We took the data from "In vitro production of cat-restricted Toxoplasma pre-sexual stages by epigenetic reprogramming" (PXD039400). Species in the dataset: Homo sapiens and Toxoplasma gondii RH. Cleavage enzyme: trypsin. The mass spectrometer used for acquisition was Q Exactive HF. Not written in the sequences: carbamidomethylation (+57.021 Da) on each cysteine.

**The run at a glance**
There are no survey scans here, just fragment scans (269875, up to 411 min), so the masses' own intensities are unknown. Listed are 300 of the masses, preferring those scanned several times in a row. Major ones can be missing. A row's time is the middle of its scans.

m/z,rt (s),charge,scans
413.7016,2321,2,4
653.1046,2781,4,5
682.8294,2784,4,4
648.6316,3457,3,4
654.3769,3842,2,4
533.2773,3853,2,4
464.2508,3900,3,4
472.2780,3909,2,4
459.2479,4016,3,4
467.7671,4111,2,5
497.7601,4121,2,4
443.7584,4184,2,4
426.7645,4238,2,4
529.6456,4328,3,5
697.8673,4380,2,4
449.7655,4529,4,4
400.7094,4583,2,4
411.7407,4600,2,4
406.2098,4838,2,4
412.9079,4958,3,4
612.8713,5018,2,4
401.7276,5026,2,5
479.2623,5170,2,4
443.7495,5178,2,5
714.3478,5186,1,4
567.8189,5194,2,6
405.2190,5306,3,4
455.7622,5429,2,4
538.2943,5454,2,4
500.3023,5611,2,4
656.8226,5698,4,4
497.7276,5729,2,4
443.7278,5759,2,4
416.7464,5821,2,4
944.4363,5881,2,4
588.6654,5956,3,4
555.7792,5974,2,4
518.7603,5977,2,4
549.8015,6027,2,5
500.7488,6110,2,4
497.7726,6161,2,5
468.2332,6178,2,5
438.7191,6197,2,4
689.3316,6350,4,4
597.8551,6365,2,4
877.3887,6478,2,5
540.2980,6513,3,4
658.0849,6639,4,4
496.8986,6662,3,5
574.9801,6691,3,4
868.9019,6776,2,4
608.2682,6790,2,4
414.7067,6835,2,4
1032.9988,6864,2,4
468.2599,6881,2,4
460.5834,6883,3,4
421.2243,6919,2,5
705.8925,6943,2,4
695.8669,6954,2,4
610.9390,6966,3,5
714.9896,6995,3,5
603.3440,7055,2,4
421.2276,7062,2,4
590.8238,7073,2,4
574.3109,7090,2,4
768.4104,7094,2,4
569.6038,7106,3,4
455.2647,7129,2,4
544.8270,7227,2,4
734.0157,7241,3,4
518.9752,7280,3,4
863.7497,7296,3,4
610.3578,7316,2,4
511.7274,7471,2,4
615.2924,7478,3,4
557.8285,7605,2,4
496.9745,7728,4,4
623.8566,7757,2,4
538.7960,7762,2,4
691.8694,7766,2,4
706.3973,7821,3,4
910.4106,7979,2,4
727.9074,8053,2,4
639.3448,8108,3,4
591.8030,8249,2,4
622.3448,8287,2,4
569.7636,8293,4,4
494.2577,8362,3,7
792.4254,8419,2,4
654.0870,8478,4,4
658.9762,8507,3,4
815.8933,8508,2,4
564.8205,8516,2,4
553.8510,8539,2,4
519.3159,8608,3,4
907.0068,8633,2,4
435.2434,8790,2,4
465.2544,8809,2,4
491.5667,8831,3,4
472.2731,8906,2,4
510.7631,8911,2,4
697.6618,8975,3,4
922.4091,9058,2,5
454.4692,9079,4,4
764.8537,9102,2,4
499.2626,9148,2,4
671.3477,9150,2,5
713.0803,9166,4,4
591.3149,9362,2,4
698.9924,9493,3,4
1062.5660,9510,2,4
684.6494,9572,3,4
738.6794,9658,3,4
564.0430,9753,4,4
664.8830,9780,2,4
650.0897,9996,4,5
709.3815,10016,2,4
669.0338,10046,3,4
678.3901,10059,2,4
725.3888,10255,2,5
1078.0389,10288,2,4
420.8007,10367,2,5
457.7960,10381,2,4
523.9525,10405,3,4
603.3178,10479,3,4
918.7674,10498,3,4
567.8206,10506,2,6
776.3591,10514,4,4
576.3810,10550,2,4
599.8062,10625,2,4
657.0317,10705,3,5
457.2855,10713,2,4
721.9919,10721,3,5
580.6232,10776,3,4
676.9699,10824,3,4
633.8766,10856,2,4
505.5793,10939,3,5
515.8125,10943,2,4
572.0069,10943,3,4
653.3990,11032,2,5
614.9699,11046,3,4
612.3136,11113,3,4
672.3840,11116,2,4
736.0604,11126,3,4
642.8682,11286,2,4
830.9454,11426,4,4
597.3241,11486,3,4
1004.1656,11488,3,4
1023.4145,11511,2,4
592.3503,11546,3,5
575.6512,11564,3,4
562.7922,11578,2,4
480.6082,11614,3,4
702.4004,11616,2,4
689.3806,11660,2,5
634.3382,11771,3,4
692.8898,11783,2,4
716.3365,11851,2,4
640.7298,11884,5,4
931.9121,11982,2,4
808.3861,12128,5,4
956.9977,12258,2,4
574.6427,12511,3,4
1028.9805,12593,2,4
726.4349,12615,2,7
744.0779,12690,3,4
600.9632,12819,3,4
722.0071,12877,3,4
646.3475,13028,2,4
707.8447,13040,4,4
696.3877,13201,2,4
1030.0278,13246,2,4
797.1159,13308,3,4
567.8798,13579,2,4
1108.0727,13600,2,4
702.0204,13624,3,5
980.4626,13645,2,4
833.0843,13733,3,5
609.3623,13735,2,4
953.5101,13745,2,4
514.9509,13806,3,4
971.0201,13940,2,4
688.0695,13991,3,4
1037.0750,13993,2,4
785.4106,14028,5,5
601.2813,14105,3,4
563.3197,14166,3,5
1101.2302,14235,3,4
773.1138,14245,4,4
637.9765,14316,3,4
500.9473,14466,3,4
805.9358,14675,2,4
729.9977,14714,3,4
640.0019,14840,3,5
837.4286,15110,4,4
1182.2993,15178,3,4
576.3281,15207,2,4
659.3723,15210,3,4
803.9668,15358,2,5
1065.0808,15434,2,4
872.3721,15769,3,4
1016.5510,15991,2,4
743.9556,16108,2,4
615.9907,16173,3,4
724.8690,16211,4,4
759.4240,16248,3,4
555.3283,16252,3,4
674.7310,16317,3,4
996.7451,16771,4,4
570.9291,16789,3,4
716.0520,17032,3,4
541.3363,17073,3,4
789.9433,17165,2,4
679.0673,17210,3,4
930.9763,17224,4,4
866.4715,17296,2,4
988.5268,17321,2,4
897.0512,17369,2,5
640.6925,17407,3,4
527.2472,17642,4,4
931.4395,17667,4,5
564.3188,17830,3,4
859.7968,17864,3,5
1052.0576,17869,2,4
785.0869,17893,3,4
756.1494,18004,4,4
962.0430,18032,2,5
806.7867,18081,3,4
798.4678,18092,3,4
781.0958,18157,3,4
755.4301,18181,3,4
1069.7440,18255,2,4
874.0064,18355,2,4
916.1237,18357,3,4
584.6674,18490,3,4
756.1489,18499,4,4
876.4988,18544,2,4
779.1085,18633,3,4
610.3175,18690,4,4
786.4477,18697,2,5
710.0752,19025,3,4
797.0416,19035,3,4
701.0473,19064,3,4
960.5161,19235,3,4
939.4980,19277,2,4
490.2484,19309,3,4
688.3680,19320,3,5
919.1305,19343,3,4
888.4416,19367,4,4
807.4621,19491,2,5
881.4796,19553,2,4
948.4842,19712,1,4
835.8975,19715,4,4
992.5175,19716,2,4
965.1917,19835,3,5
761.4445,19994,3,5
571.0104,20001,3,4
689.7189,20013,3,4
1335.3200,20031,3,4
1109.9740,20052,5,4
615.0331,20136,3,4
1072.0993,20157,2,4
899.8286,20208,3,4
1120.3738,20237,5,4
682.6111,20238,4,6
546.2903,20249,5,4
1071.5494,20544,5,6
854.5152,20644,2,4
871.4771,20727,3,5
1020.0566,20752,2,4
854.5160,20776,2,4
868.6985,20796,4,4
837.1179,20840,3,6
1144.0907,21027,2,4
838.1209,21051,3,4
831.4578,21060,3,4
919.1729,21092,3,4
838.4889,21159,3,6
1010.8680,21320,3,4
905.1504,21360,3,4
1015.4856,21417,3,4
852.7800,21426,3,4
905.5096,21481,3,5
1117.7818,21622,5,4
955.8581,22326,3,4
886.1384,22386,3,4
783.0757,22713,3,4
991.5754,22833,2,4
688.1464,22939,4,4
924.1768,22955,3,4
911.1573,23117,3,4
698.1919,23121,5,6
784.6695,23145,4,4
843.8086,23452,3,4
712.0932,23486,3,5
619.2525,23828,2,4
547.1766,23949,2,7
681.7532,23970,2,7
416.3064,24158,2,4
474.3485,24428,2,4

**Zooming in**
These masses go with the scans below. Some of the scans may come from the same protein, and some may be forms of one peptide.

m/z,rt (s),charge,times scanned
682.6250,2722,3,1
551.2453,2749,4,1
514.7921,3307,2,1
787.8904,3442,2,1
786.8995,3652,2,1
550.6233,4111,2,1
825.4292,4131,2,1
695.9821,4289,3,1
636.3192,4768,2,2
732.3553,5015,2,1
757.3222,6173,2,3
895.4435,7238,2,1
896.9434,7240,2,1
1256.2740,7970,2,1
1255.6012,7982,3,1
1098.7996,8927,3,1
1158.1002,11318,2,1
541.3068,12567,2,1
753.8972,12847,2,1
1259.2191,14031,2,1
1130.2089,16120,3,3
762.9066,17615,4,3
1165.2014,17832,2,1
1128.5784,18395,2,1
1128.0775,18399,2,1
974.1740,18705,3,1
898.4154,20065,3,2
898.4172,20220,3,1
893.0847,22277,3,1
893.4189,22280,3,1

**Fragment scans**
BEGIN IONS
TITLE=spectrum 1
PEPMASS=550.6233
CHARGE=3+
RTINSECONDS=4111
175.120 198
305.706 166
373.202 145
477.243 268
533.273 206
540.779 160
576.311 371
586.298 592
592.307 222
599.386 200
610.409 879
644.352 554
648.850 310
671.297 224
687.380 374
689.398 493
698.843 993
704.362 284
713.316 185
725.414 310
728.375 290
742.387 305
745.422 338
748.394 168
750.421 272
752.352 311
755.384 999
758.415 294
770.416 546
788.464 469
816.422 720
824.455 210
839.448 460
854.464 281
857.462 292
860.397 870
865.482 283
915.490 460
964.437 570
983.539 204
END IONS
Candidates, best first: {"GAPQLAEEEDPLKPR": "fairly confident, 90%"}
Protein: Regulator of chromosome condensation RCC1 (TGRH88_025140, A0A7J6KAV6, Toxoplasma gondii)
Interpreted peaks: y1 175.120, y5(2+) 305.706, y10(2+) 592.307, y5 610.409, y11(2+) 648.850, y12-NH3(2+) 704.362, y7 854.464, y8 983.539

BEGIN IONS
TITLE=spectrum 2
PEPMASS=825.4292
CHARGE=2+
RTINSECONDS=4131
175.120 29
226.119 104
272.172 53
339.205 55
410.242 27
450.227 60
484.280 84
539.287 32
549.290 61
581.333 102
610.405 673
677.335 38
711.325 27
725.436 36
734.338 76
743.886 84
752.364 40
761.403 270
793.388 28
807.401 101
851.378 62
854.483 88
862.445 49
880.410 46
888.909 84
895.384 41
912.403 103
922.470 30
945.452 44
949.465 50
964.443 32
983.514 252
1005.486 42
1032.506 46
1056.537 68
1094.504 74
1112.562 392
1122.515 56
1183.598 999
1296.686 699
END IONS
The same neutral mass as scan 1, at another charge and at about the same time. Shared peaks include that scan's y1, y5 and y7.
Candidates, best first: {"GAPQLAEEEDPLKPR": "confident, 99%"}
Protein: Regulator of chromosome condensation RCC1 (TGRH88_025140, A0A7J6KAV6, Toxoplasma gondii)
Interpreted peaks: y1 175.120, b3 226.119, y2 272.172, internal PQL 339.205, internal APQL 410.242, internal PQLAE 539.287, y5 610.405, y6 725.436, y13(2+) 761.403, y7 854.483, y8 983.514, y9 1112.562, y10 1183.598, y11 1296.686

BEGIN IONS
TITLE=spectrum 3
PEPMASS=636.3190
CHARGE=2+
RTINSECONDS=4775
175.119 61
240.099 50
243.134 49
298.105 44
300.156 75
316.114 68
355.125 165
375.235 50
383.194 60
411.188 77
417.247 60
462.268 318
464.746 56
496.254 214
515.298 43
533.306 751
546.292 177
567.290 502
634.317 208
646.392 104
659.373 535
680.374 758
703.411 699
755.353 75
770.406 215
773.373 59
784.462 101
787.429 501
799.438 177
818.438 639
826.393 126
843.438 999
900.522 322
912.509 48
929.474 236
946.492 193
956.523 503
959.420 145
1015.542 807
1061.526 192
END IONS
Candidates, best first: {"EGELYLAGTYR": "confident, 99%"}
Protein: Regulator of chromosome condensation RCC1 (TGRH88_025140, A0A7J6KAV6, Toxoplasma gondii)
Interpreted peaks: y1 175.119, b3-H2O 298.105, internal GEL 300.156, b3 316.114, b4-H2O 411.188, y4 496.254, y5 567.290, y6 680.374, y7 843.438, y8 956.523

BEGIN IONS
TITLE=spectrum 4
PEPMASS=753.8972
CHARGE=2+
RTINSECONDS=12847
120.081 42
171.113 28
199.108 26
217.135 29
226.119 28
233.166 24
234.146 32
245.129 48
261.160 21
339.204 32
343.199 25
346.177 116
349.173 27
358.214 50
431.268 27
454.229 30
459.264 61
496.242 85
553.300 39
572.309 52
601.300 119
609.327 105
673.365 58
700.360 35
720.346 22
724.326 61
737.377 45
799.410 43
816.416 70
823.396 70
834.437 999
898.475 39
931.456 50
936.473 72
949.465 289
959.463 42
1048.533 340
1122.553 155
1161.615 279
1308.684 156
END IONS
Candidates, best first: {"TPFLVDPQLFDSK": "confident, 99%"}
Protein: Regulator of chromosome condensation RCC1 (TGRH88_025140, A0A7J6KAV6, Toxoplasma gondii)
Interpreted peaks: imm F 120.081, a2 171.113, b2 199.108, internal PF-CO 217.135, internal PQ 226.119, internal FL-CO 233.166, y2 234.146, internal PF 245.129, internal FL 261.160, internal PQL 339.204, b3 346.177, y3 349.173, internal PFL 358.214, a4 431.268, internal DPQL 454.229, b4 459.264, y4 496.242, y10-H2O(2+) 572.309, internal PQLFD 601.300, y5 609.327, b6 673.365, y7 834.437, b8 898.475, y8-H2O 931.456, y8 949.465, y9 1048.533, y10 1161.615, y11 1308.684

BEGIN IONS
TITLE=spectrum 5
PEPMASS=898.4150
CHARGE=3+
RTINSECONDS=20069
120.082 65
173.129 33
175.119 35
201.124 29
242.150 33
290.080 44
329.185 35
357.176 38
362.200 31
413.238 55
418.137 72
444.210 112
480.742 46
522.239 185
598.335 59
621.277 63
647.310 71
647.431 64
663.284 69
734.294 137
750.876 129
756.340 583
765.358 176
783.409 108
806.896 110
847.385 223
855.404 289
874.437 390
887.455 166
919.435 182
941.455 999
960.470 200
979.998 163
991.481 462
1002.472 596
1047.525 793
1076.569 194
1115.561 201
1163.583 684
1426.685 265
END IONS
Candidates, best first: {"ALSM[Oxidation]AEDLLQSVCEQFVSFCQSK": "fairly confident, 90%"}
Protein: KHDC4/BBP-like KH-domain type I domain-containing protein (TGVEG_226320, V4ZBK4, Toxoplasma gondii)
Interpreted peaks: imm F 120.082, internal LQS 329.185, y3 362.200, internal CEQ 418.137, y4 522.239, y10-H2O(2+) 621.277, b7 734.294, y6 756.340, b8 847.385, y7 855.404, b9 960.470, y8 1002.472

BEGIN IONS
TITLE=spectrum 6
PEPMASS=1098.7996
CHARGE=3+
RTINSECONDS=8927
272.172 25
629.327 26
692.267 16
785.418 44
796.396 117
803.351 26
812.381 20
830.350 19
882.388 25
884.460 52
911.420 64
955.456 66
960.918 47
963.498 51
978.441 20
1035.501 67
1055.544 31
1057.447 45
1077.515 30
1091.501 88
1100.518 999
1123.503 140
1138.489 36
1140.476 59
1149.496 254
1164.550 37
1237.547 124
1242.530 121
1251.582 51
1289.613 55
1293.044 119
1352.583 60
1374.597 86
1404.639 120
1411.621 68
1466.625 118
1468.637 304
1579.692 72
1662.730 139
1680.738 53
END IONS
Candidates, best first: {"TDGCLYTWGQSDFTGHGCSESYGVVEEPR": "confident, 99%"}
Protein: Regulator of chromosome condensation RCC1 (TGRH88_025140, A0A7J6KAV6, Toxoplasma gondii)
Interpreted peaks: y2 272.172, y5 629.327, b6-H2O 692.267, y7 785.418, y14(2+) 803.351, y16(2+) 882.388, y9 1035.501, y21-H2O(2+) 1140.476, y21(2+) 1149.496, y10 1164.550, y22(2+) 1242.530, y11 1251.582, y23(2+) 1293.044, y24(2+) 1374.597, y12 1411.621, y13 1468.637, y15 1662.730

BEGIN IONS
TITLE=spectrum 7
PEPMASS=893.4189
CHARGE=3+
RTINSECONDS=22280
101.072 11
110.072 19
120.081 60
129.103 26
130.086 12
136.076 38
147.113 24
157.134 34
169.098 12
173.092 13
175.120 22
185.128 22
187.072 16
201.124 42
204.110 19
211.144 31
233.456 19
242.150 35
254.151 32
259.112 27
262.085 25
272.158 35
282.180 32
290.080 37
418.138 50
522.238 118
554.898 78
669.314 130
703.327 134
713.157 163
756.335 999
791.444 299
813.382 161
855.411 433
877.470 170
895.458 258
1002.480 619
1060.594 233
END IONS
Candidates, best first: {"ALSMAEDLLQSVCEQFVSFCQSK picked at isotope +1": "fairly confident, 90%"}
Protein: KHDC4/BBP-like KH-domain type I domain-containing protein (TGVEG_226320, V4ZBK4, Toxoplasma gondii)
Interpreted peaks: imm Q 101.072, imm F 120.081, y1-H2O 129.103, y1-NH3 130.086, y1 147.113, a2 157.134, y3-NH3(2+) 173.092, b2 185.128, internal LS 201.124, internal LQ 242.150, b3-H2O 254.151, internal CE-CO 262.085, b3 272.158, internal CE 290.080, internal CEQ 418.138, y4 522.238, y5 669.314, y6 756.335, b8-H2O 813.382, y7 855.411, y8 1002.480

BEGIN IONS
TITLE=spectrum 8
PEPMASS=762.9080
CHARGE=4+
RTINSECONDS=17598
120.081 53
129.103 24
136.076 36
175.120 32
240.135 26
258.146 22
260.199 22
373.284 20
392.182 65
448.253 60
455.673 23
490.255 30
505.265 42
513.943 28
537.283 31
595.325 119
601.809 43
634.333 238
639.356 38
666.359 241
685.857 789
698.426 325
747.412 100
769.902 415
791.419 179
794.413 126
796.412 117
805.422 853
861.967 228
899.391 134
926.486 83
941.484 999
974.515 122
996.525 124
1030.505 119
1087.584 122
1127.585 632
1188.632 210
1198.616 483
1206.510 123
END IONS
Candidates, best first: {"KSEGFRPDLATPAPAALQASVFQAFSSVR": "confident, 98%"}
Protein: Regulator of chromosome condensation RCC1 (TGRH88_025140, A0A7J6KAV6, Toxoplasma gondii)
Interpreted peaks: imm F 120.081, y1 175.120, internal APA 240.135, internal ASV 258.146, y4 448.253, b16(3+) 537.283, y5 595.325, b11(2+) 601.809, y6 666.359, b13(2+) 685.857, b15(2+) 769.902, y15(2+) 791.419, y7 794.413, b16-H2O(2+) 796.412, b16(2+) 805.422, b17(2+) 861.967, y8 941.484, y19(2+) 974.515, b20-NH3(2+) 996.525, y10 1127.585, y11 1198.616

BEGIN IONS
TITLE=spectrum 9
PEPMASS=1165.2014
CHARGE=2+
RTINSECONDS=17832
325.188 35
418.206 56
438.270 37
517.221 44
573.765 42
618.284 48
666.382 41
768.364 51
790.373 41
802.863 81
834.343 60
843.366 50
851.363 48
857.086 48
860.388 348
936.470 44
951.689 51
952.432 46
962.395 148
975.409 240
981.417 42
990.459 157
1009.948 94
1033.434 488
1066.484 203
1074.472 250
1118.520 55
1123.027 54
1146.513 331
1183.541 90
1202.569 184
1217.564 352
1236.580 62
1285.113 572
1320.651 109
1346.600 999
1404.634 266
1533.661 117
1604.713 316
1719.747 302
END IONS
Candidates, best first: none found

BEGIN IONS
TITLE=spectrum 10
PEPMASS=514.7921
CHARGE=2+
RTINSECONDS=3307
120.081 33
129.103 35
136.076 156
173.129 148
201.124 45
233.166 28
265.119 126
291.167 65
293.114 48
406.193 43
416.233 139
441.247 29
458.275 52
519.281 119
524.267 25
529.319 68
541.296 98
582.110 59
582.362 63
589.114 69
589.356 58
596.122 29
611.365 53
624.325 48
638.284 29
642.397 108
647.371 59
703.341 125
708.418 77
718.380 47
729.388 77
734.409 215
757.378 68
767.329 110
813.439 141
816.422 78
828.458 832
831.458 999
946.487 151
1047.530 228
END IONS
Candidates, best first: {"TVGELAPSVR": "fairly confident, 90%"}
Protein: Regulator of chromosome condensation RCC1 (TGRH88_025140, A0A7J6KAV6, Toxoplasma gondii)
Interpreted peaks: a2 173.129, b2 201.124, y4-NH3 441.247, y4 458.275, y5 529.319, y6 642.397, y8 828.458

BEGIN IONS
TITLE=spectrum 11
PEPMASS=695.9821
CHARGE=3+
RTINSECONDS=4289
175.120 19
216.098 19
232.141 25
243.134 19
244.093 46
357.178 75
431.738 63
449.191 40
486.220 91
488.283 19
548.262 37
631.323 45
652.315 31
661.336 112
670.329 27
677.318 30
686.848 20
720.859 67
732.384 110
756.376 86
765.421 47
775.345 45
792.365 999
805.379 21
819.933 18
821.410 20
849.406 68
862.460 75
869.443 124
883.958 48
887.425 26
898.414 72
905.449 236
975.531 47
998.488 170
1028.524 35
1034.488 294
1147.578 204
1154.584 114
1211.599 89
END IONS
Candidates, best first: {"DASN[Deamidated]GEATQNVEHALVGCGR": "fairly confident, 90%"}
Protein: Regulator of chromosome condensation RCC1 (TGRH88_025140, A0A7J6KAV6, Toxoplasma gondii)
Interpreted peaks: y1 175.120, y2 232.141, y4 449.191, y5 548.262, y12(2+) 670.329, y13(2+) 720.859, y7 732.384, y14(2+) 756.376, y16(2+) 849.406, y8 869.443, y17-NH3(2+) 898.414, y9 998.488, y11 1211.599

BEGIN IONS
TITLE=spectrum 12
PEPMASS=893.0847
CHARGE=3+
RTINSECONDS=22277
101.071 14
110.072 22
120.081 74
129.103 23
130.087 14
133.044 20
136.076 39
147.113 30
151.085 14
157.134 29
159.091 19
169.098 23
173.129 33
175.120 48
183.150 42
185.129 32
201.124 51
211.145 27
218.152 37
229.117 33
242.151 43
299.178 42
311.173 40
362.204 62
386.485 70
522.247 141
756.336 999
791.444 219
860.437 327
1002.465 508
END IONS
Compared with scan 5, the neutral mass is about 15.99 Da lighter. The peaks in common include scan 5's y3, y6 and y8.
Candidates, best first: {"ALSMAEDLLQSVCEQFVSFCQSK": "tentative, 60%"}
Protein: KHDC4/BBP-like KH-domain type I domain-containing protein (TGVEG_226320, V4ZBK4, Toxoplasma gondii), if the peptide is right
Interpreted peaks: imm Q 101.071, imm F 120.081, y1-H2O 129.103, y1-NH3 130.087, imm C(cam) 133.044, y1 147.113, a2 157.134, internal LS-CO 173.129, b2 185.129, internal LS 201.124, internal DL 229.117, internal LQ 242.151, y3 362.204, y6 756.336, y8 1002.465

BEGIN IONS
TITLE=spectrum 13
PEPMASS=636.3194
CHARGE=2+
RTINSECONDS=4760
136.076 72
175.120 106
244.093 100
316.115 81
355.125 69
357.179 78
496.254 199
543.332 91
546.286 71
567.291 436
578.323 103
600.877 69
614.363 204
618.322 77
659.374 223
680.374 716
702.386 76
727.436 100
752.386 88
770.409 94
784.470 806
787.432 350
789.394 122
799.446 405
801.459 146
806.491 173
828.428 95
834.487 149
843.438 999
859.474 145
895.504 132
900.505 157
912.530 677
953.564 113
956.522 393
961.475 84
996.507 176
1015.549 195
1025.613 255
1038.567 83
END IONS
Same precursor as scan 3 and at about the same time. The peaks in common include that scan's b3, y1, y4, y5, y6, y7 and y8.
Candidates, best first: {"EGELYLAGTYR": "confident, 99%"}
Protein: Regulator of chromosome condensation RCC1 (TGRH88_025140, A0A7J6KAV6, Toxoplasma gondii)
Interpreted peaks: imm Y 136.076, y1 175.120, b3 316.115, y4 496.254, y5 567.291, y6 680.374, y7 843.438, y8 956.522
Another precursor seems to contribute: NELQGLAVATPR [z=2] - b2 244.093, b3 357.179, y6 614.363, y8 784.470, y9 912.530, y10 1025.613

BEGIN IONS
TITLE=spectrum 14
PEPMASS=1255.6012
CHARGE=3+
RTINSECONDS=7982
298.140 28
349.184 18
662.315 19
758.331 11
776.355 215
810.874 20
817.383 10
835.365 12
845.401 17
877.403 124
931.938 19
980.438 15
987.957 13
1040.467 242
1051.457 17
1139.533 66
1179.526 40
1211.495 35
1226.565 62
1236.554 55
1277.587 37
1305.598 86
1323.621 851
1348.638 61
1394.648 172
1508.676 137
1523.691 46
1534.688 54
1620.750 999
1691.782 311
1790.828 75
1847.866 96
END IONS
Candidates, best first: {"LALSGPAETGGEGHACPLAQGVAPEAPSVYTPASGDSSR": "fairly confident, 90%"}
Protein: Regulator of chromosome condensation RCC1 (TGRH88_025140, A0A7J6KAV6, Toxoplasma gondii)
Interpreted peaks: internal PAE 298.140, y3 349.184, y13(2+) 662.315, y8-H2O 758.331, y8 776.355, y16(2+) 810.874, y9 877.403, b21(2+) 987.957, y10 1040.467, y11 1139.533, y12 1226.565, b14 1277.587, y13-H2O 1305.598, y13 1323.621, b15 1348.638, y14 1394.648, b16 1508.676, y15 1523.691, y16 1620.750, y17 1691.782, y18 1790.828, y19 1847.866

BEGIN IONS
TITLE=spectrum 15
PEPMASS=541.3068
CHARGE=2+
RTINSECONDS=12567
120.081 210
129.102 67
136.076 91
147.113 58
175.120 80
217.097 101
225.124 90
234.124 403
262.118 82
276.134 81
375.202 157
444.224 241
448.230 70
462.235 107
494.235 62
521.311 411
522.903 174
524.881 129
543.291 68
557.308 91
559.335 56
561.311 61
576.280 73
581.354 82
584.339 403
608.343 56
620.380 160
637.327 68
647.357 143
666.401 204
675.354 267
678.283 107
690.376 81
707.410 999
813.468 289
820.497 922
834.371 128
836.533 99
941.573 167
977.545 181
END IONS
Candidates, best first: {"NFLSVFGAVK": "confident, 99%"}
Protein: KHDC4/BBP-like KH-domain type I domain-containing protein (TGVEG_226320, V4ZBK4, Toxoplasma gondii)
Interpreted peaks: imm F 120.081, y1-H2O 129.102, y1 147.113, a2 234.124, b2 262.118, internal FGA 276.134, b3 375.202, b4-H2O 444.224, b4 462.235, y5 521.311, b5-H2O 543.291, b5 561.311, y6 620.380, y7-NH3 690.376, y7 707.410, y8 820.497

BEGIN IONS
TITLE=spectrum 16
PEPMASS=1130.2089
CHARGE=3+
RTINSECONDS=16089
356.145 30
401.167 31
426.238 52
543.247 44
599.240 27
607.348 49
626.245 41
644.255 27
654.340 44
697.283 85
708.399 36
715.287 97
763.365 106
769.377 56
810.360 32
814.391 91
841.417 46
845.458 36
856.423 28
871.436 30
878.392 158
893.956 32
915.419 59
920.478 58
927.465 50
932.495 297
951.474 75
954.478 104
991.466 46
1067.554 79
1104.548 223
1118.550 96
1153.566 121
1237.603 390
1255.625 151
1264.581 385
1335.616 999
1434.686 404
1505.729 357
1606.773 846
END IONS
Candidates, best first: {"GDDLGDAALSPAAVSIDDVTAVACGDSHTAFLTR": "fairly confident, 90%"}
Protein: Regulator of chromosome condensation RCC1 (TGRH88_025140, A0A7J6KAV6, Toxoplasma gondii)
Interpreted peaks: b4 401.167, internal PAAVS 426.238, y5 607.348, b7-H2O 626.245, b7 644.255, b8-H2O 697.283, y6 708.399, b8 715.287, b9-H2O 810.360, y7 845.458, b10 915.419, y8 932.495, y10 1104.548, y22(2+) 1153.566, y24(2+) 1237.603, y11 1264.581, y12 1335.616, y13 1434.686, y14 1505.729, y15 1606.773

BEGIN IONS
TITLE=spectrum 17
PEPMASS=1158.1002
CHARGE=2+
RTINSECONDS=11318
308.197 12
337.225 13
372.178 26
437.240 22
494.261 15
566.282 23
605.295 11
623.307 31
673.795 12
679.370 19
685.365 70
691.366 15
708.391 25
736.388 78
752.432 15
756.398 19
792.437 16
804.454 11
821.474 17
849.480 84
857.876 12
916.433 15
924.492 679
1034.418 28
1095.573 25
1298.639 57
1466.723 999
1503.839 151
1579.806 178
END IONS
Candidates, best first: {"GPPIEELLPASTADPAAPNLEGR": "fairly confident, 90%"}
Protein: KHDC4/BBP-like KH-domain type I domain-containing protein (TGVEG_226320, V4ZBK4, Toxoplasma gondii)
Interpreted peaks: internal PPI 308.197, internal IEE 372.178, internal PPIE 437.240, b5 494.261, internal PPIEE 566.282, b6-H2O 605.295, b6 623.307, internal PPIEEL 679.370, y6 685.365, a7 708.391, b7 736.388, y7 756.398, a8 821.474, b8 849.480, y9 924.492, y13 1298.639, y15 1466.723, y16 1579.806

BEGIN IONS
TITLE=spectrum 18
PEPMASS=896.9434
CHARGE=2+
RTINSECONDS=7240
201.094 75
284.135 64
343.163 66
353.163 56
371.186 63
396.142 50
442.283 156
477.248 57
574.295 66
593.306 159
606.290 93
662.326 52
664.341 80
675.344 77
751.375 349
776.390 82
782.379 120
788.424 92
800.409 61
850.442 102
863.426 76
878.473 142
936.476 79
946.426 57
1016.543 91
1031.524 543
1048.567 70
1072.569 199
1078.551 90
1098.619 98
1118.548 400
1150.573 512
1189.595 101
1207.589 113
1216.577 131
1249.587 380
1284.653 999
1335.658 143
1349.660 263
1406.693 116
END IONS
Candidates, best first: {"AAAEVVMSPASAVEACVK picked at isotope +3": "fairly confident, 90%"}
Protein: KHDC4/BBP-like KH-domain type I domain-containing protein (TGVEG_226320, V4ZBK4, Toxoplasma gondii)
Interpreted peaks: b4 343.163, y4 477.248, y5 606.290, y7 776.390, y8 863.426, y10 1031.524, y11 1118.548, y12 1249.587

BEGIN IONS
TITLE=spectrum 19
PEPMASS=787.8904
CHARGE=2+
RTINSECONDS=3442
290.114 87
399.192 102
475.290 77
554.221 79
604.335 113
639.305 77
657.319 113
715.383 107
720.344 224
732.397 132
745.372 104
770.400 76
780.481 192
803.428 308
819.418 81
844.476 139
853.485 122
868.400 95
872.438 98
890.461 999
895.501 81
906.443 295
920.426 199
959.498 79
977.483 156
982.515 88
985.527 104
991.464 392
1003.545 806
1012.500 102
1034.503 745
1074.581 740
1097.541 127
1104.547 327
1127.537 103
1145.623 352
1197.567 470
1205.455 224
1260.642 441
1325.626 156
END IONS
Candidates, best first: {"GAGEDAALSAQEQLSK": "confident, 99%"}
Protein: KHDC4/BBP-like KH-domain type I domain-containing protein (TGVEG_226320, V4ZBK4, Toxoplasma gondii)
Interpreted peaks: y4 475.290, b7-H2O 554.221, y5 604.335, y6 732.397, y7 803.428, y8-H2O 872.438, y8 890.461, y9-H2O 985.527, y9 1003.545, y10 1074.581, y11 1145.623, y12 1260.642
Another precursor seems to contribute: YSGAYGASVSDEELK [z=2] - y6 720.344, y8 906.443, y9 977.483, y10 1034.503, y11 1197.567, y13 1325.626

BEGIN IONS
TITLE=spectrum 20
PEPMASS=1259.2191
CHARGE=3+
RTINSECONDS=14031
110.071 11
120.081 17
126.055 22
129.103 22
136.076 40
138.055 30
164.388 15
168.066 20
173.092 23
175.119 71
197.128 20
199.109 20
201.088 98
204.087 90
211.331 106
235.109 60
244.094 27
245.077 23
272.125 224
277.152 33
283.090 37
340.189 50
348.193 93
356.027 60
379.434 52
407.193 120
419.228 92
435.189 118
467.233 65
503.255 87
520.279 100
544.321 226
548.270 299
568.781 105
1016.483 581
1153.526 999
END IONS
Candidates, best first: {"AEAYLIEEM[Oxidation]YDEAIQDYETAQEHNENDQQIR picked at isotope +1": "leaning, 80%"}
Protein: DnaJ homolog subfamily C member 3 (DNAJC3, Q13217, Homo sapiens), if the peptide is right
Interpreted peaks: imm H 110.071, imm Y 136.076, a2 173.092, y1 175.119, b2 201.088, internal AY 235.109, internal QD 244.094, internal DE 245.077, b3 272.125, internal AYL 348.193, a4 407.193, b4 435.189, a5 520.279, y4 544.321, b5 548.270, y8 1016.483, y9 1153.526

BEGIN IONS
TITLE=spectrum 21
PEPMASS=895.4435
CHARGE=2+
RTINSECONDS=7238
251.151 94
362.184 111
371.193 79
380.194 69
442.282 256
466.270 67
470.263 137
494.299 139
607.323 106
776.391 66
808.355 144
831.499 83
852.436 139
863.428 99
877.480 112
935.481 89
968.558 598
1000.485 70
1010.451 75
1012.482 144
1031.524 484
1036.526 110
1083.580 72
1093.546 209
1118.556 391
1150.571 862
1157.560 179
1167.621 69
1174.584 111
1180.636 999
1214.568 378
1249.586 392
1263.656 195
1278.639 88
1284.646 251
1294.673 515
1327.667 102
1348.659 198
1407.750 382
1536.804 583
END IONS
Candidates, best first: {"AAAEVVMSPASAVEACVK": "fairly confident, 90%"}
Protein: KHDC4/BBP-like KH-domain type I domain-containing protein (TGVEG_226320, V4ZBK4, Toxoplasma gondii)
Interpreted peaks: y7 776.391, y8 863.428, y10 1031.524, y11 1118.556, y12 1249.586, y13 1348.659
Another precursor seems to contribute: HLEINPDHSIIETLR [z=2] - b2 251.151, b3 380.194, b5 607.323, y8 968.558, y9 1083.580, y10 1180.636, y11 1294.673, y12 1407.750, y13 1536.804

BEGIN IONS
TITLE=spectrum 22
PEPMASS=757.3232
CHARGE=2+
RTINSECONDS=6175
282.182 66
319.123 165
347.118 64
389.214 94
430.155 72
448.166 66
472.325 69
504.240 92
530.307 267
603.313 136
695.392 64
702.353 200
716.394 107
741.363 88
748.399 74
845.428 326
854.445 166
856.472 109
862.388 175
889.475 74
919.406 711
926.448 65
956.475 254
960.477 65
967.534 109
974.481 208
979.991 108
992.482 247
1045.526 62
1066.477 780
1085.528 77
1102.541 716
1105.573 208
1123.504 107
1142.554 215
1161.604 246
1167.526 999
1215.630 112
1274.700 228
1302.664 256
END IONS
Candidates, best first: {"CWTFGCGDGGALGR": "fairly confident, 90%"}
Protein: Regulator of chromosome condensation RCC1 (TGRH88_025140, A0A7J6KAV6, Toxoplasma gondii)
Interpreted peaks: a2 319.123, b2 347.118, b3-H2O 430.155, b3 448.166, y6 530.307, y8 702.353, y9 862.388, y10 919.406, y11 1066.477, y12 1167.526
Another precursor seems to contribute: LVSIGAEEIVDGNAK [z=2] - y4 389.214, y5 504.240, y6 603.313, y7 716.394, y9 974.481, y10 1045.526, y11 1102.541, y12 1215.630, y13 1302.664

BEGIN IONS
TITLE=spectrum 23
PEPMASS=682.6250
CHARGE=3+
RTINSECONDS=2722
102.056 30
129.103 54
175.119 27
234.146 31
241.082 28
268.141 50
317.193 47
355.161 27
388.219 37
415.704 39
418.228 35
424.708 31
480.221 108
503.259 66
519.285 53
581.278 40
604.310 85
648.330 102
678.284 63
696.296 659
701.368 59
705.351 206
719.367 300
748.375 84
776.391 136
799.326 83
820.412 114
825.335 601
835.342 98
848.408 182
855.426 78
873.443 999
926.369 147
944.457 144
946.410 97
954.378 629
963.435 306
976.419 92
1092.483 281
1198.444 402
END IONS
Candidates, best first: {"[Gln->pyro-Glu]-QRPDTDEEEDEAERESK": "confident, 99%"}
Protein: Regulator of chromosome condensation RCC1 (TGRH88_025140, A0A7J6KAV6, Toxoplasma gondii)
Interpreted peaks: imm E 102.056, y1-H2O 129.103, y2 234.146, b2 268.141, y7-H2O(2+) 415.704, y7(2+) 424.708, b4 480.221, y4 519.285, y5 648.330, b6-H2O 678.284, b6 696.296, y6 719.367, b7 825.335, y7 848.408, y8-NH3 946.410, b8 954.378, y8 963.435, y9 1092.483, b10 1198.444
Another precursor seems to contribute: ANAEPEQGAGSSAPATTADAAR [z=3] - y1 175.119, y3 317.193, y5 503.259, y7 705.351, y8 776.391, y9 873.443

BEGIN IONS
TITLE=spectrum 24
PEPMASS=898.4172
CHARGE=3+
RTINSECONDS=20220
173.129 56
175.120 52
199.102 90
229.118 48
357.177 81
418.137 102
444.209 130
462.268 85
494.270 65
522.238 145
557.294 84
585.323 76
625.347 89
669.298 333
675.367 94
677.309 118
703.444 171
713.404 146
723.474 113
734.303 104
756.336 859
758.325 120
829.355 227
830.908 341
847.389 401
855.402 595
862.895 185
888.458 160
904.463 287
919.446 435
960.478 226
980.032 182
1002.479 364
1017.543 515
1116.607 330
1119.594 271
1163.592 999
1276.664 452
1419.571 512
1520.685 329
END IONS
The same precursor as scan 5, but 3 min later. Shared peaks include scan 5's b7, b8, b9, y4, y6, y7 and y8.
Candidates, best first: {"ALSM[Oxidation]AEDLLQSVCEQFVSFCQSK": "fairly confident, 90%"}
Protein: KHDC4/BBP-like KH-domain type I domain-containing protein (TGVEG_226320, V4ZBK4, Toxoplasma gondii)
Interpreted peaks: internal CEQ 418.137, y4 522.238, y5 669.298, b7 734.303, y6 756.336, b8 847.389, y7 855.402, b9 960.478, y8 1002.479

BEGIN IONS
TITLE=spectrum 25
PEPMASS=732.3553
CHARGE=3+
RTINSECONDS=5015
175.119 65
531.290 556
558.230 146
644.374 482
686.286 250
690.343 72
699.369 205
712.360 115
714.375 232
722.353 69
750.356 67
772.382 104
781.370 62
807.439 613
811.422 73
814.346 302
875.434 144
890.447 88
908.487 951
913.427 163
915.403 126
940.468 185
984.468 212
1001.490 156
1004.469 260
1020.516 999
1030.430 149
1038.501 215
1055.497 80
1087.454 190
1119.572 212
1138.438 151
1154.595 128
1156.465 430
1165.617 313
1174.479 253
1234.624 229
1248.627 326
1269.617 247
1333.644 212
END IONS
Candidates, best first: {"HQYEQQTDGSLTYLGVAER": "confident, 99%"}
Protein: KHDC4/BBP-like KH-domain type I domain-containing protein (TGVEG_226320, V4ZBK4, Toxoplasma gondii)
Interpreted peaks: y1 175.119, y5 531.290, b4 558.230, y6 644.374, b5 686.286, y7 807.439, b6 814.346, y16-NH3(2+) 875.434, y8 908.487, b7 915.403, b8 1030.430, b9 1087.454, b10-H2O 1156.465, y11 1165.617, b10 1174.479

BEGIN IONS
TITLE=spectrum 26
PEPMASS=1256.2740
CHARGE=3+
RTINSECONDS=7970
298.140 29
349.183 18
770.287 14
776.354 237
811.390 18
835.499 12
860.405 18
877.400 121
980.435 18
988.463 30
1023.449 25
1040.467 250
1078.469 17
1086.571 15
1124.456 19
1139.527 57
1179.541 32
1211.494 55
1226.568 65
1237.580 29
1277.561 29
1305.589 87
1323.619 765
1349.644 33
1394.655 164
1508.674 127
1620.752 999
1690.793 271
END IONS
Candidates, best first: {"LALSGPAETGGEGHACPLAQGVAPEAPSVYTPASGDSSR picked at isotope +2": "fairly confident, 90%"}
Protein: Regulator of chromosome condensation RCC1 (TGRH88_025140, A0A7J6KAV6, Toxoplasma gondii)
Interpreted peaks: internal PAE 298.140, y3 349.183, y8 776.354, y9 877.400, y20(2+) 988.463, y10-NH3 1023.449, y10 1040.467, y11 1139.527, y12 1226.568, y13 1323.619, y14 1394.655, b16 1508.674, y16 1620.752, y35(2+) 1690.793

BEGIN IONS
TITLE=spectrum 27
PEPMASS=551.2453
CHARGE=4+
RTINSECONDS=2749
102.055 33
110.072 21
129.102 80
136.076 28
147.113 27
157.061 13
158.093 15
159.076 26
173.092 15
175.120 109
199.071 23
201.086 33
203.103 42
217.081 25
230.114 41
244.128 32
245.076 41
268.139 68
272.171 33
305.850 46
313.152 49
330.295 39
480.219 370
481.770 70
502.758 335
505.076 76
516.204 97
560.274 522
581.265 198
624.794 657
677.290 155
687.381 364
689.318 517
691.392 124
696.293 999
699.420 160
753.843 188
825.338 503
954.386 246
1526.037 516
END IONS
Compared with scan 23, the neutral mass is about 156.10 Da heavier. Shared peaks include that scan's b2, b4, b6, b7 and b8. Shifted by that mass, divided by the ion's charge: that scan's y7(2+) to 502.758 (y8(2+) here).
Candidates, best first: {"[Gln->pyro-Glu]-QRPDTDEEEDEAERESKR": "confident, 99%"}
Protein: Regulator of chromosome condensation RCC1 (TGRH88_025140, A0A7J6KAV6, Toxoplasma gondii)
Interpreted peaks: imm E 102.055, y1-NH3 158.093, internal EA-CO 173.092, y1 175.120, internal DT-H2O 199.071, internal EA 201.086, internal DT 217.081, internal DE 245.076, b2 268.139, b4 480.219, y8(2+) 502.758, y9(2+) 560.274, b5 581.265, y10(2+) 624.794, y11(2+) 689.318, b6 696.293, y12(2+) 753.843, b7 825.338, b8 954.386

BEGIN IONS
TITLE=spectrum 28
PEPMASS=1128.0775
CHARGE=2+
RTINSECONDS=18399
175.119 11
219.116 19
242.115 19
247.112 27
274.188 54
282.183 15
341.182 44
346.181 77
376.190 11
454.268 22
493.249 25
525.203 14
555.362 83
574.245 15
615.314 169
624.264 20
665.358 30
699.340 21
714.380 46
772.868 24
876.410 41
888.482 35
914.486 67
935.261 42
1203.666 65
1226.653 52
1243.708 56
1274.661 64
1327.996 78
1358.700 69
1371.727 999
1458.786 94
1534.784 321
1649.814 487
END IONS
Candidates, best first: {"M[Oxidation]VVFIDYPAAAFSLVPEDVR": "confident, 99%"}
Protein: KHDC4/BBP-like KH-domain type I domain-containing protein (TGVEG_226320, V4ZBK4, Toxoplasma gondii)
Interpreted peaks: y1 175.119, a2 219.116, b2 247.112, y2 274.188, b3-CH4SO 282.183, b3 346.181, internal FID 376.190, b4 493.249, y5 615.314, y6 714.380, y8 914.486, y12 1274.661, y13 1371.727, y14 1534.784, y15 1649.814

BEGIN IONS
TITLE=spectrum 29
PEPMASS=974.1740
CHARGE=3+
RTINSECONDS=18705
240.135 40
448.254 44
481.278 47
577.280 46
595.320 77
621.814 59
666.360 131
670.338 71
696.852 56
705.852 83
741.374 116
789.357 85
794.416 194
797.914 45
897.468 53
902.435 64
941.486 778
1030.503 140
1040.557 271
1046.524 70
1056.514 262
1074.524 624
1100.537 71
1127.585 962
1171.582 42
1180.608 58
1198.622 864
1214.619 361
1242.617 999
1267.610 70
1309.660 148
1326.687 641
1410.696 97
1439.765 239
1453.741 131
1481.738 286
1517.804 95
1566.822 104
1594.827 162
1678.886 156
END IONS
Compared with scan 8, the neutral mass is about 128.10 Da lighter. Recurring here: scan 8's y4, y5, y6, y7, y8, y10 and y11. Shifted by that mass, divided by the ion's charge: scan 8's b13(2+) to 621.814 (b12(2+) here), b15(2+) to 705.852 (b14(2+) here), b16(2+) to 741.374 (b15(2+) here), b17(2+) to 797.914 (b16(2+) here).
Candidates, best first: {"SEGFRPDLATPAPAALQASVFQAFSSVR": "confident, 99%"}
Protein: Regulator of chromosome condensation RCC1 (TGRH88_025140, A0A7J6KAV6, Toxoplasma gondii)
Interpreted peaks: internal APA 240.135, y4 448.254, internal PAALQ 481.278, b5 577.280, y5 595.320, b12(2+) 621.814, y6 666.360, b13(2+) 670.338, b14-H2O(2+) 696.852, b14(2+) 705.852, b15(2+) 741.374, b7 789.357, y7 794.416, b16(2+) 797.914, b18(2+) 897.468, b8 902.435, y8 941.486, y9 1040.557, a10 1046.524, b10-H2O 1056.514, b10 1074.524, y10 1127.585, b11 1171.582, y11-H2O 1180.608, y11 1198.622, a12 1214.619, b12 1242.617, y12-NH3 1309.660, y12 1326.687, b14 1410.696, y13 1439.765, a15 1453.741, b15 1481.738, a16 1566.822, b16 1594.827, y16 1678.886

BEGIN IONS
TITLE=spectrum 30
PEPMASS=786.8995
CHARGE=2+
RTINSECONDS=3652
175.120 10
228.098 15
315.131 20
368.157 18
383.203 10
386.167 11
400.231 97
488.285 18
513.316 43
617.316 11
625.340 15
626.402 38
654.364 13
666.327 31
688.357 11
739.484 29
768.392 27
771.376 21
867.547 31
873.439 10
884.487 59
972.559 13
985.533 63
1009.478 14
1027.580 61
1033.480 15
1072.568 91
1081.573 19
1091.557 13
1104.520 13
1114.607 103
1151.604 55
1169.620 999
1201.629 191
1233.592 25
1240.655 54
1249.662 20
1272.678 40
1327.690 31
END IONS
Candidates, best first: {"SSASAPSTVPAEALER": "confident, 99%"}
Protein: Regulator of chromosome condensation RCC1 (TGRH88_025140, A0A7J6KAV6, Toxoplasma gondii)
Interpreted peaks: y1 175.120, b3-H2O 228.098, b4-H2O 315.131, b5-H2O 386.167, y4 488.285, y7-NH3 768.392, y8 884.487, y9 985.533, y10 1072.568, y11-H2O 1151.604, y11 1169.620, y12 1240.655, y13 1327.690

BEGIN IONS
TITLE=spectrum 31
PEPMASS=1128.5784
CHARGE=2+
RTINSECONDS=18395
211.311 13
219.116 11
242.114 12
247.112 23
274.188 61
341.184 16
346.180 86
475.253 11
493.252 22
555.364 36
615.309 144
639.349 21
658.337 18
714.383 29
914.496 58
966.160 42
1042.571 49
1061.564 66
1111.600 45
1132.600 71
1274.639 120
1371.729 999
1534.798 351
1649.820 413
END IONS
Candidates, best first: {"M[Oxidation]VVFIDYPAAAFSLVPEDVR picked at isotope +1": "confident, 99%"}
Protein: KHDC4/BBP-like KH-domain type I domain-containing protein (TGVEG_226320, V4ZBK4, Toxoplasma gondii)
Interpreted peaks: a2 219.116, b2 247.112, y2 274.188, b3 346.180, internal VFID 475.253, b4 493.252, y5 615.309, y6 714.383, y8 914.496, y9 1061.564, y10 1132.600, y13 1371.729, y14 1534.798, y15 1649.820

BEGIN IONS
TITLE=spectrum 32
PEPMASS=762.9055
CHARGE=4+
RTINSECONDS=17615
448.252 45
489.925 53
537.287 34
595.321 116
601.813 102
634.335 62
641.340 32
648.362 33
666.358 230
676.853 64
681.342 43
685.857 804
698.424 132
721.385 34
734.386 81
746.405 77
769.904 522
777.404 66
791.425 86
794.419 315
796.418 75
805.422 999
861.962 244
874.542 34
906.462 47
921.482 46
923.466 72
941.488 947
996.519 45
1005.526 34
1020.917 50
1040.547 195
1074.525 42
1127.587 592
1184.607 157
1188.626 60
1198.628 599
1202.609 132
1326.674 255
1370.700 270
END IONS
Same precursor as scan 8 and at about the same time. The peaks in common include scan 8's y4, y5, y6, y7, y8, y10, y11 and y15(2+).
Candidates, best first: {"KSEGFRPDLATPAPAALQASVFQAFSSVR": "confident, 99%"}
Protein: Regulator of chromosome condensation RCC1 (TGRH88_025140, A0A7J6KAV6, Toxoplasma gondii)
Interpreted peaks: y4 448.252, b14(3+) 489.925, b16(3+) 537.287, y5 595.321, b11(2+) 601.813, b19(3+) 641.340, y6 666.358, b13-H2O(2+) 676.853, b13(2+) 685.857, b14(2+) 734.386, b15(2+) 769.904, y15(2+) 791.425, y7 794.419, b16-H2O(2+) 796.418, b16(2+) 805.422, b17(2+) 861.962, y8-H2O 923.466, y8 941.488, b20-NH3(2+) 996.519, y9 1040.547, y10 1127.587, b11-H2O 1184.607, y11 1198.628, b11 1202.609, y12 1326.674, b13 1370.700

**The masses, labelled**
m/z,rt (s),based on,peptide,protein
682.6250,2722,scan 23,[Gln->pyro-Glu]-QRPDTDEEEDEAERESK,Regulator of chromosome condensation RCC1 (A0A7J6KAV6)
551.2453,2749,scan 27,[Gln->pyro-Glu]-QRPDTDEEEDEAERESKR,Regulator of chromosome condensation RCC1 (A0A7J6KAV6)
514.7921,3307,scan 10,TVGELAPSVR,Regulator of chromosome condensation RCC1 (A0A7J6KAV6)
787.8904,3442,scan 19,GAGEDAALSAQEQLSK,KHDC4/BBP-like KH-domain type I domain-containing protein (V4ZBK4)
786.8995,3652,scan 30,SSASAPSTVPAEALER,Regulator of chromosome condensation RCC1 (A0A7J6KAV6)
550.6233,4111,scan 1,GAPQLAEEEDPLKPR,Regulator of chromosome condensation RCC1 (A0A7J6KAV6)
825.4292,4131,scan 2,GAPQLAEEEDPLKPR,Regulator of chromosome condensation RCC1 (A0A7J6KAV6)
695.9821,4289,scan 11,DASN[Deamidated]GEATQNVEHALVGCGR,Regulator of chromosome condensation RCC1 (A0A7J6KAV6)
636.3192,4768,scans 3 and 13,EGELYLAGTYR,Regulator of chromosome condensation RCC1 (A0A7J6KAV6)
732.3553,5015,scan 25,HQYEQQTDGSLTYLGVAER,KHDC4/BBP-like KH-domain type I domain-containing protein (V4ZBK4)
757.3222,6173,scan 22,CWTFGCGDGGALGR,Regulator of chromosome condensation RCC1 (A0A7J6KAV6)
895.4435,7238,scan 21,AAAEVVMSPASAVEACVK,KHDC4/BBP-like KH-domain type I domain-containing protein (V4ZBK4)
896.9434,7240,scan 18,AAAEVVMSPASAVEACVK picked at isotope +3,KHDC4/BBP-like KH-domain type I domain-containing protein (V4ZBK4)
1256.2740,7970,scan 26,LALSGPAETGGEGHACPLAQGVAPEAPSVYTPASGDSSR picked at isotope +2,Regulator of chromosome condensation RCC1 (A0A7J6KAV6)
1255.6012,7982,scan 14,LALSGPAETGGEGHACPLAQGVAPEAPSVYTPASGDSSR,Regulator of chromosome condensation RCC1 (A0A7J6KAV6)
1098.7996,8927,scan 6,TDGCLYTWGQSDFTGHGCSESYGVVEEPR,Regulator of chromosome condensation RCC1 (A0A7J6KAV6)
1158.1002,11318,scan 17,GPPIEELLPASTADPAAPNLEGR,KHDC4/BBP-like KH-domain type I domain-containing protein (V4ZBK4)
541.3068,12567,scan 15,NFLSVFGAVK,KHDC4/BBP-like KH-domain type I domain-containing protein (V4ZBK4)
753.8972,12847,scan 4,TPFLVDPQLFDSK,Regulator of chromosome condensation RCC1 (A0A7J6KAV6)
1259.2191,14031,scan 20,AEAYLIEEM[Oxidation]YDEAIQDYETAQEHNENDQQIR picked at isotope +1 (uncertain),"DNAJC3, if the peptide is right"
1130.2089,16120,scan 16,GDDLGDAALSPAAVSIDDVTAVACGDSHTAFLTR,Regulator of chromosome condensation RCC1 (A0A7J6KAV6)
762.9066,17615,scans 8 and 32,KSEGFRPDLATPAPAALQASVFQAFSSVR,Regulator of chromosome condensation RCC1 (A0A7J6KAV6)
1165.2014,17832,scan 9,unassigned,-
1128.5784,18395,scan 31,M[Oxidation]VVFIDYPAAAFSLVPEDVR picked at isotope +1,KHDC4/BBP-like KH-domain type I domain-containing protein (V4ZBK4)
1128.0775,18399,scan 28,M[Oxidation]VVFIDYPAAAFSLVPEDVR,KHDC4/BBP-like KH-domain type I domain-containing protein (V4ZBK4)
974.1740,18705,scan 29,SEGFRPDLATPAPAALQASVFQAFSSVR,Regulator of chromosome condensation RCC1 (A0A7J6KAV6)
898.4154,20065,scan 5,ALSM[Oxidation]AEDLLQSVCEQFVSFCQSK,KHDC4/BBP-like KH-domain type I domain-containing protein (V4ZBK4)
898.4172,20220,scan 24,ALSM[Oxidation]AEDLLQSVCEQFVSFCQSK,KHDC4/BBP-like KH-domain type I domain-containing protein (V4ZBK4)
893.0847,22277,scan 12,ALSMAEDLLQSVCEQFVSFCQSK (uncertain),"KHDC4/BBP-like KH-domain type I domain-containing protein (V4ZBK4), if the peptide is right"
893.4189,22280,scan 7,ALSMAEDLLQSVCEQFVSFCQSK picked at isotope +1,KHDC4/BBP-like KH-domain type I domain-containing protein (V4ZBK4)

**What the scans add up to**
- Scans 1, 2, 3, 4, 6, 8, 10, 11, 13, 14, 16, 22, 23, 26, 27, 29, 30 and 32: 14 peptides of Regulator of chromosome condensation RCC1 (TGRH88_025140, A0A7J6KAV6, Toxoplasma gondii). These scans cover residues 10-63, 183-227, 405-463, 576-585, 624-643, 688-716, 766-778 and 819-836 of its 1155 residues.
- Scans 5, 7, 15, 17, 18, 19, 21, 24, 25, 28 and 31: 7 peptides of KHDC4/BBP-like KH-domain type I domain-containing protein (TGVEG_226320, V4ZBK4, Toxoplasma gondii). These scans cover residues 85-100, 143-172, 181-198, 220-242, 348-370 and 383-401 of its 720 residues. Scan 12 may belong here too.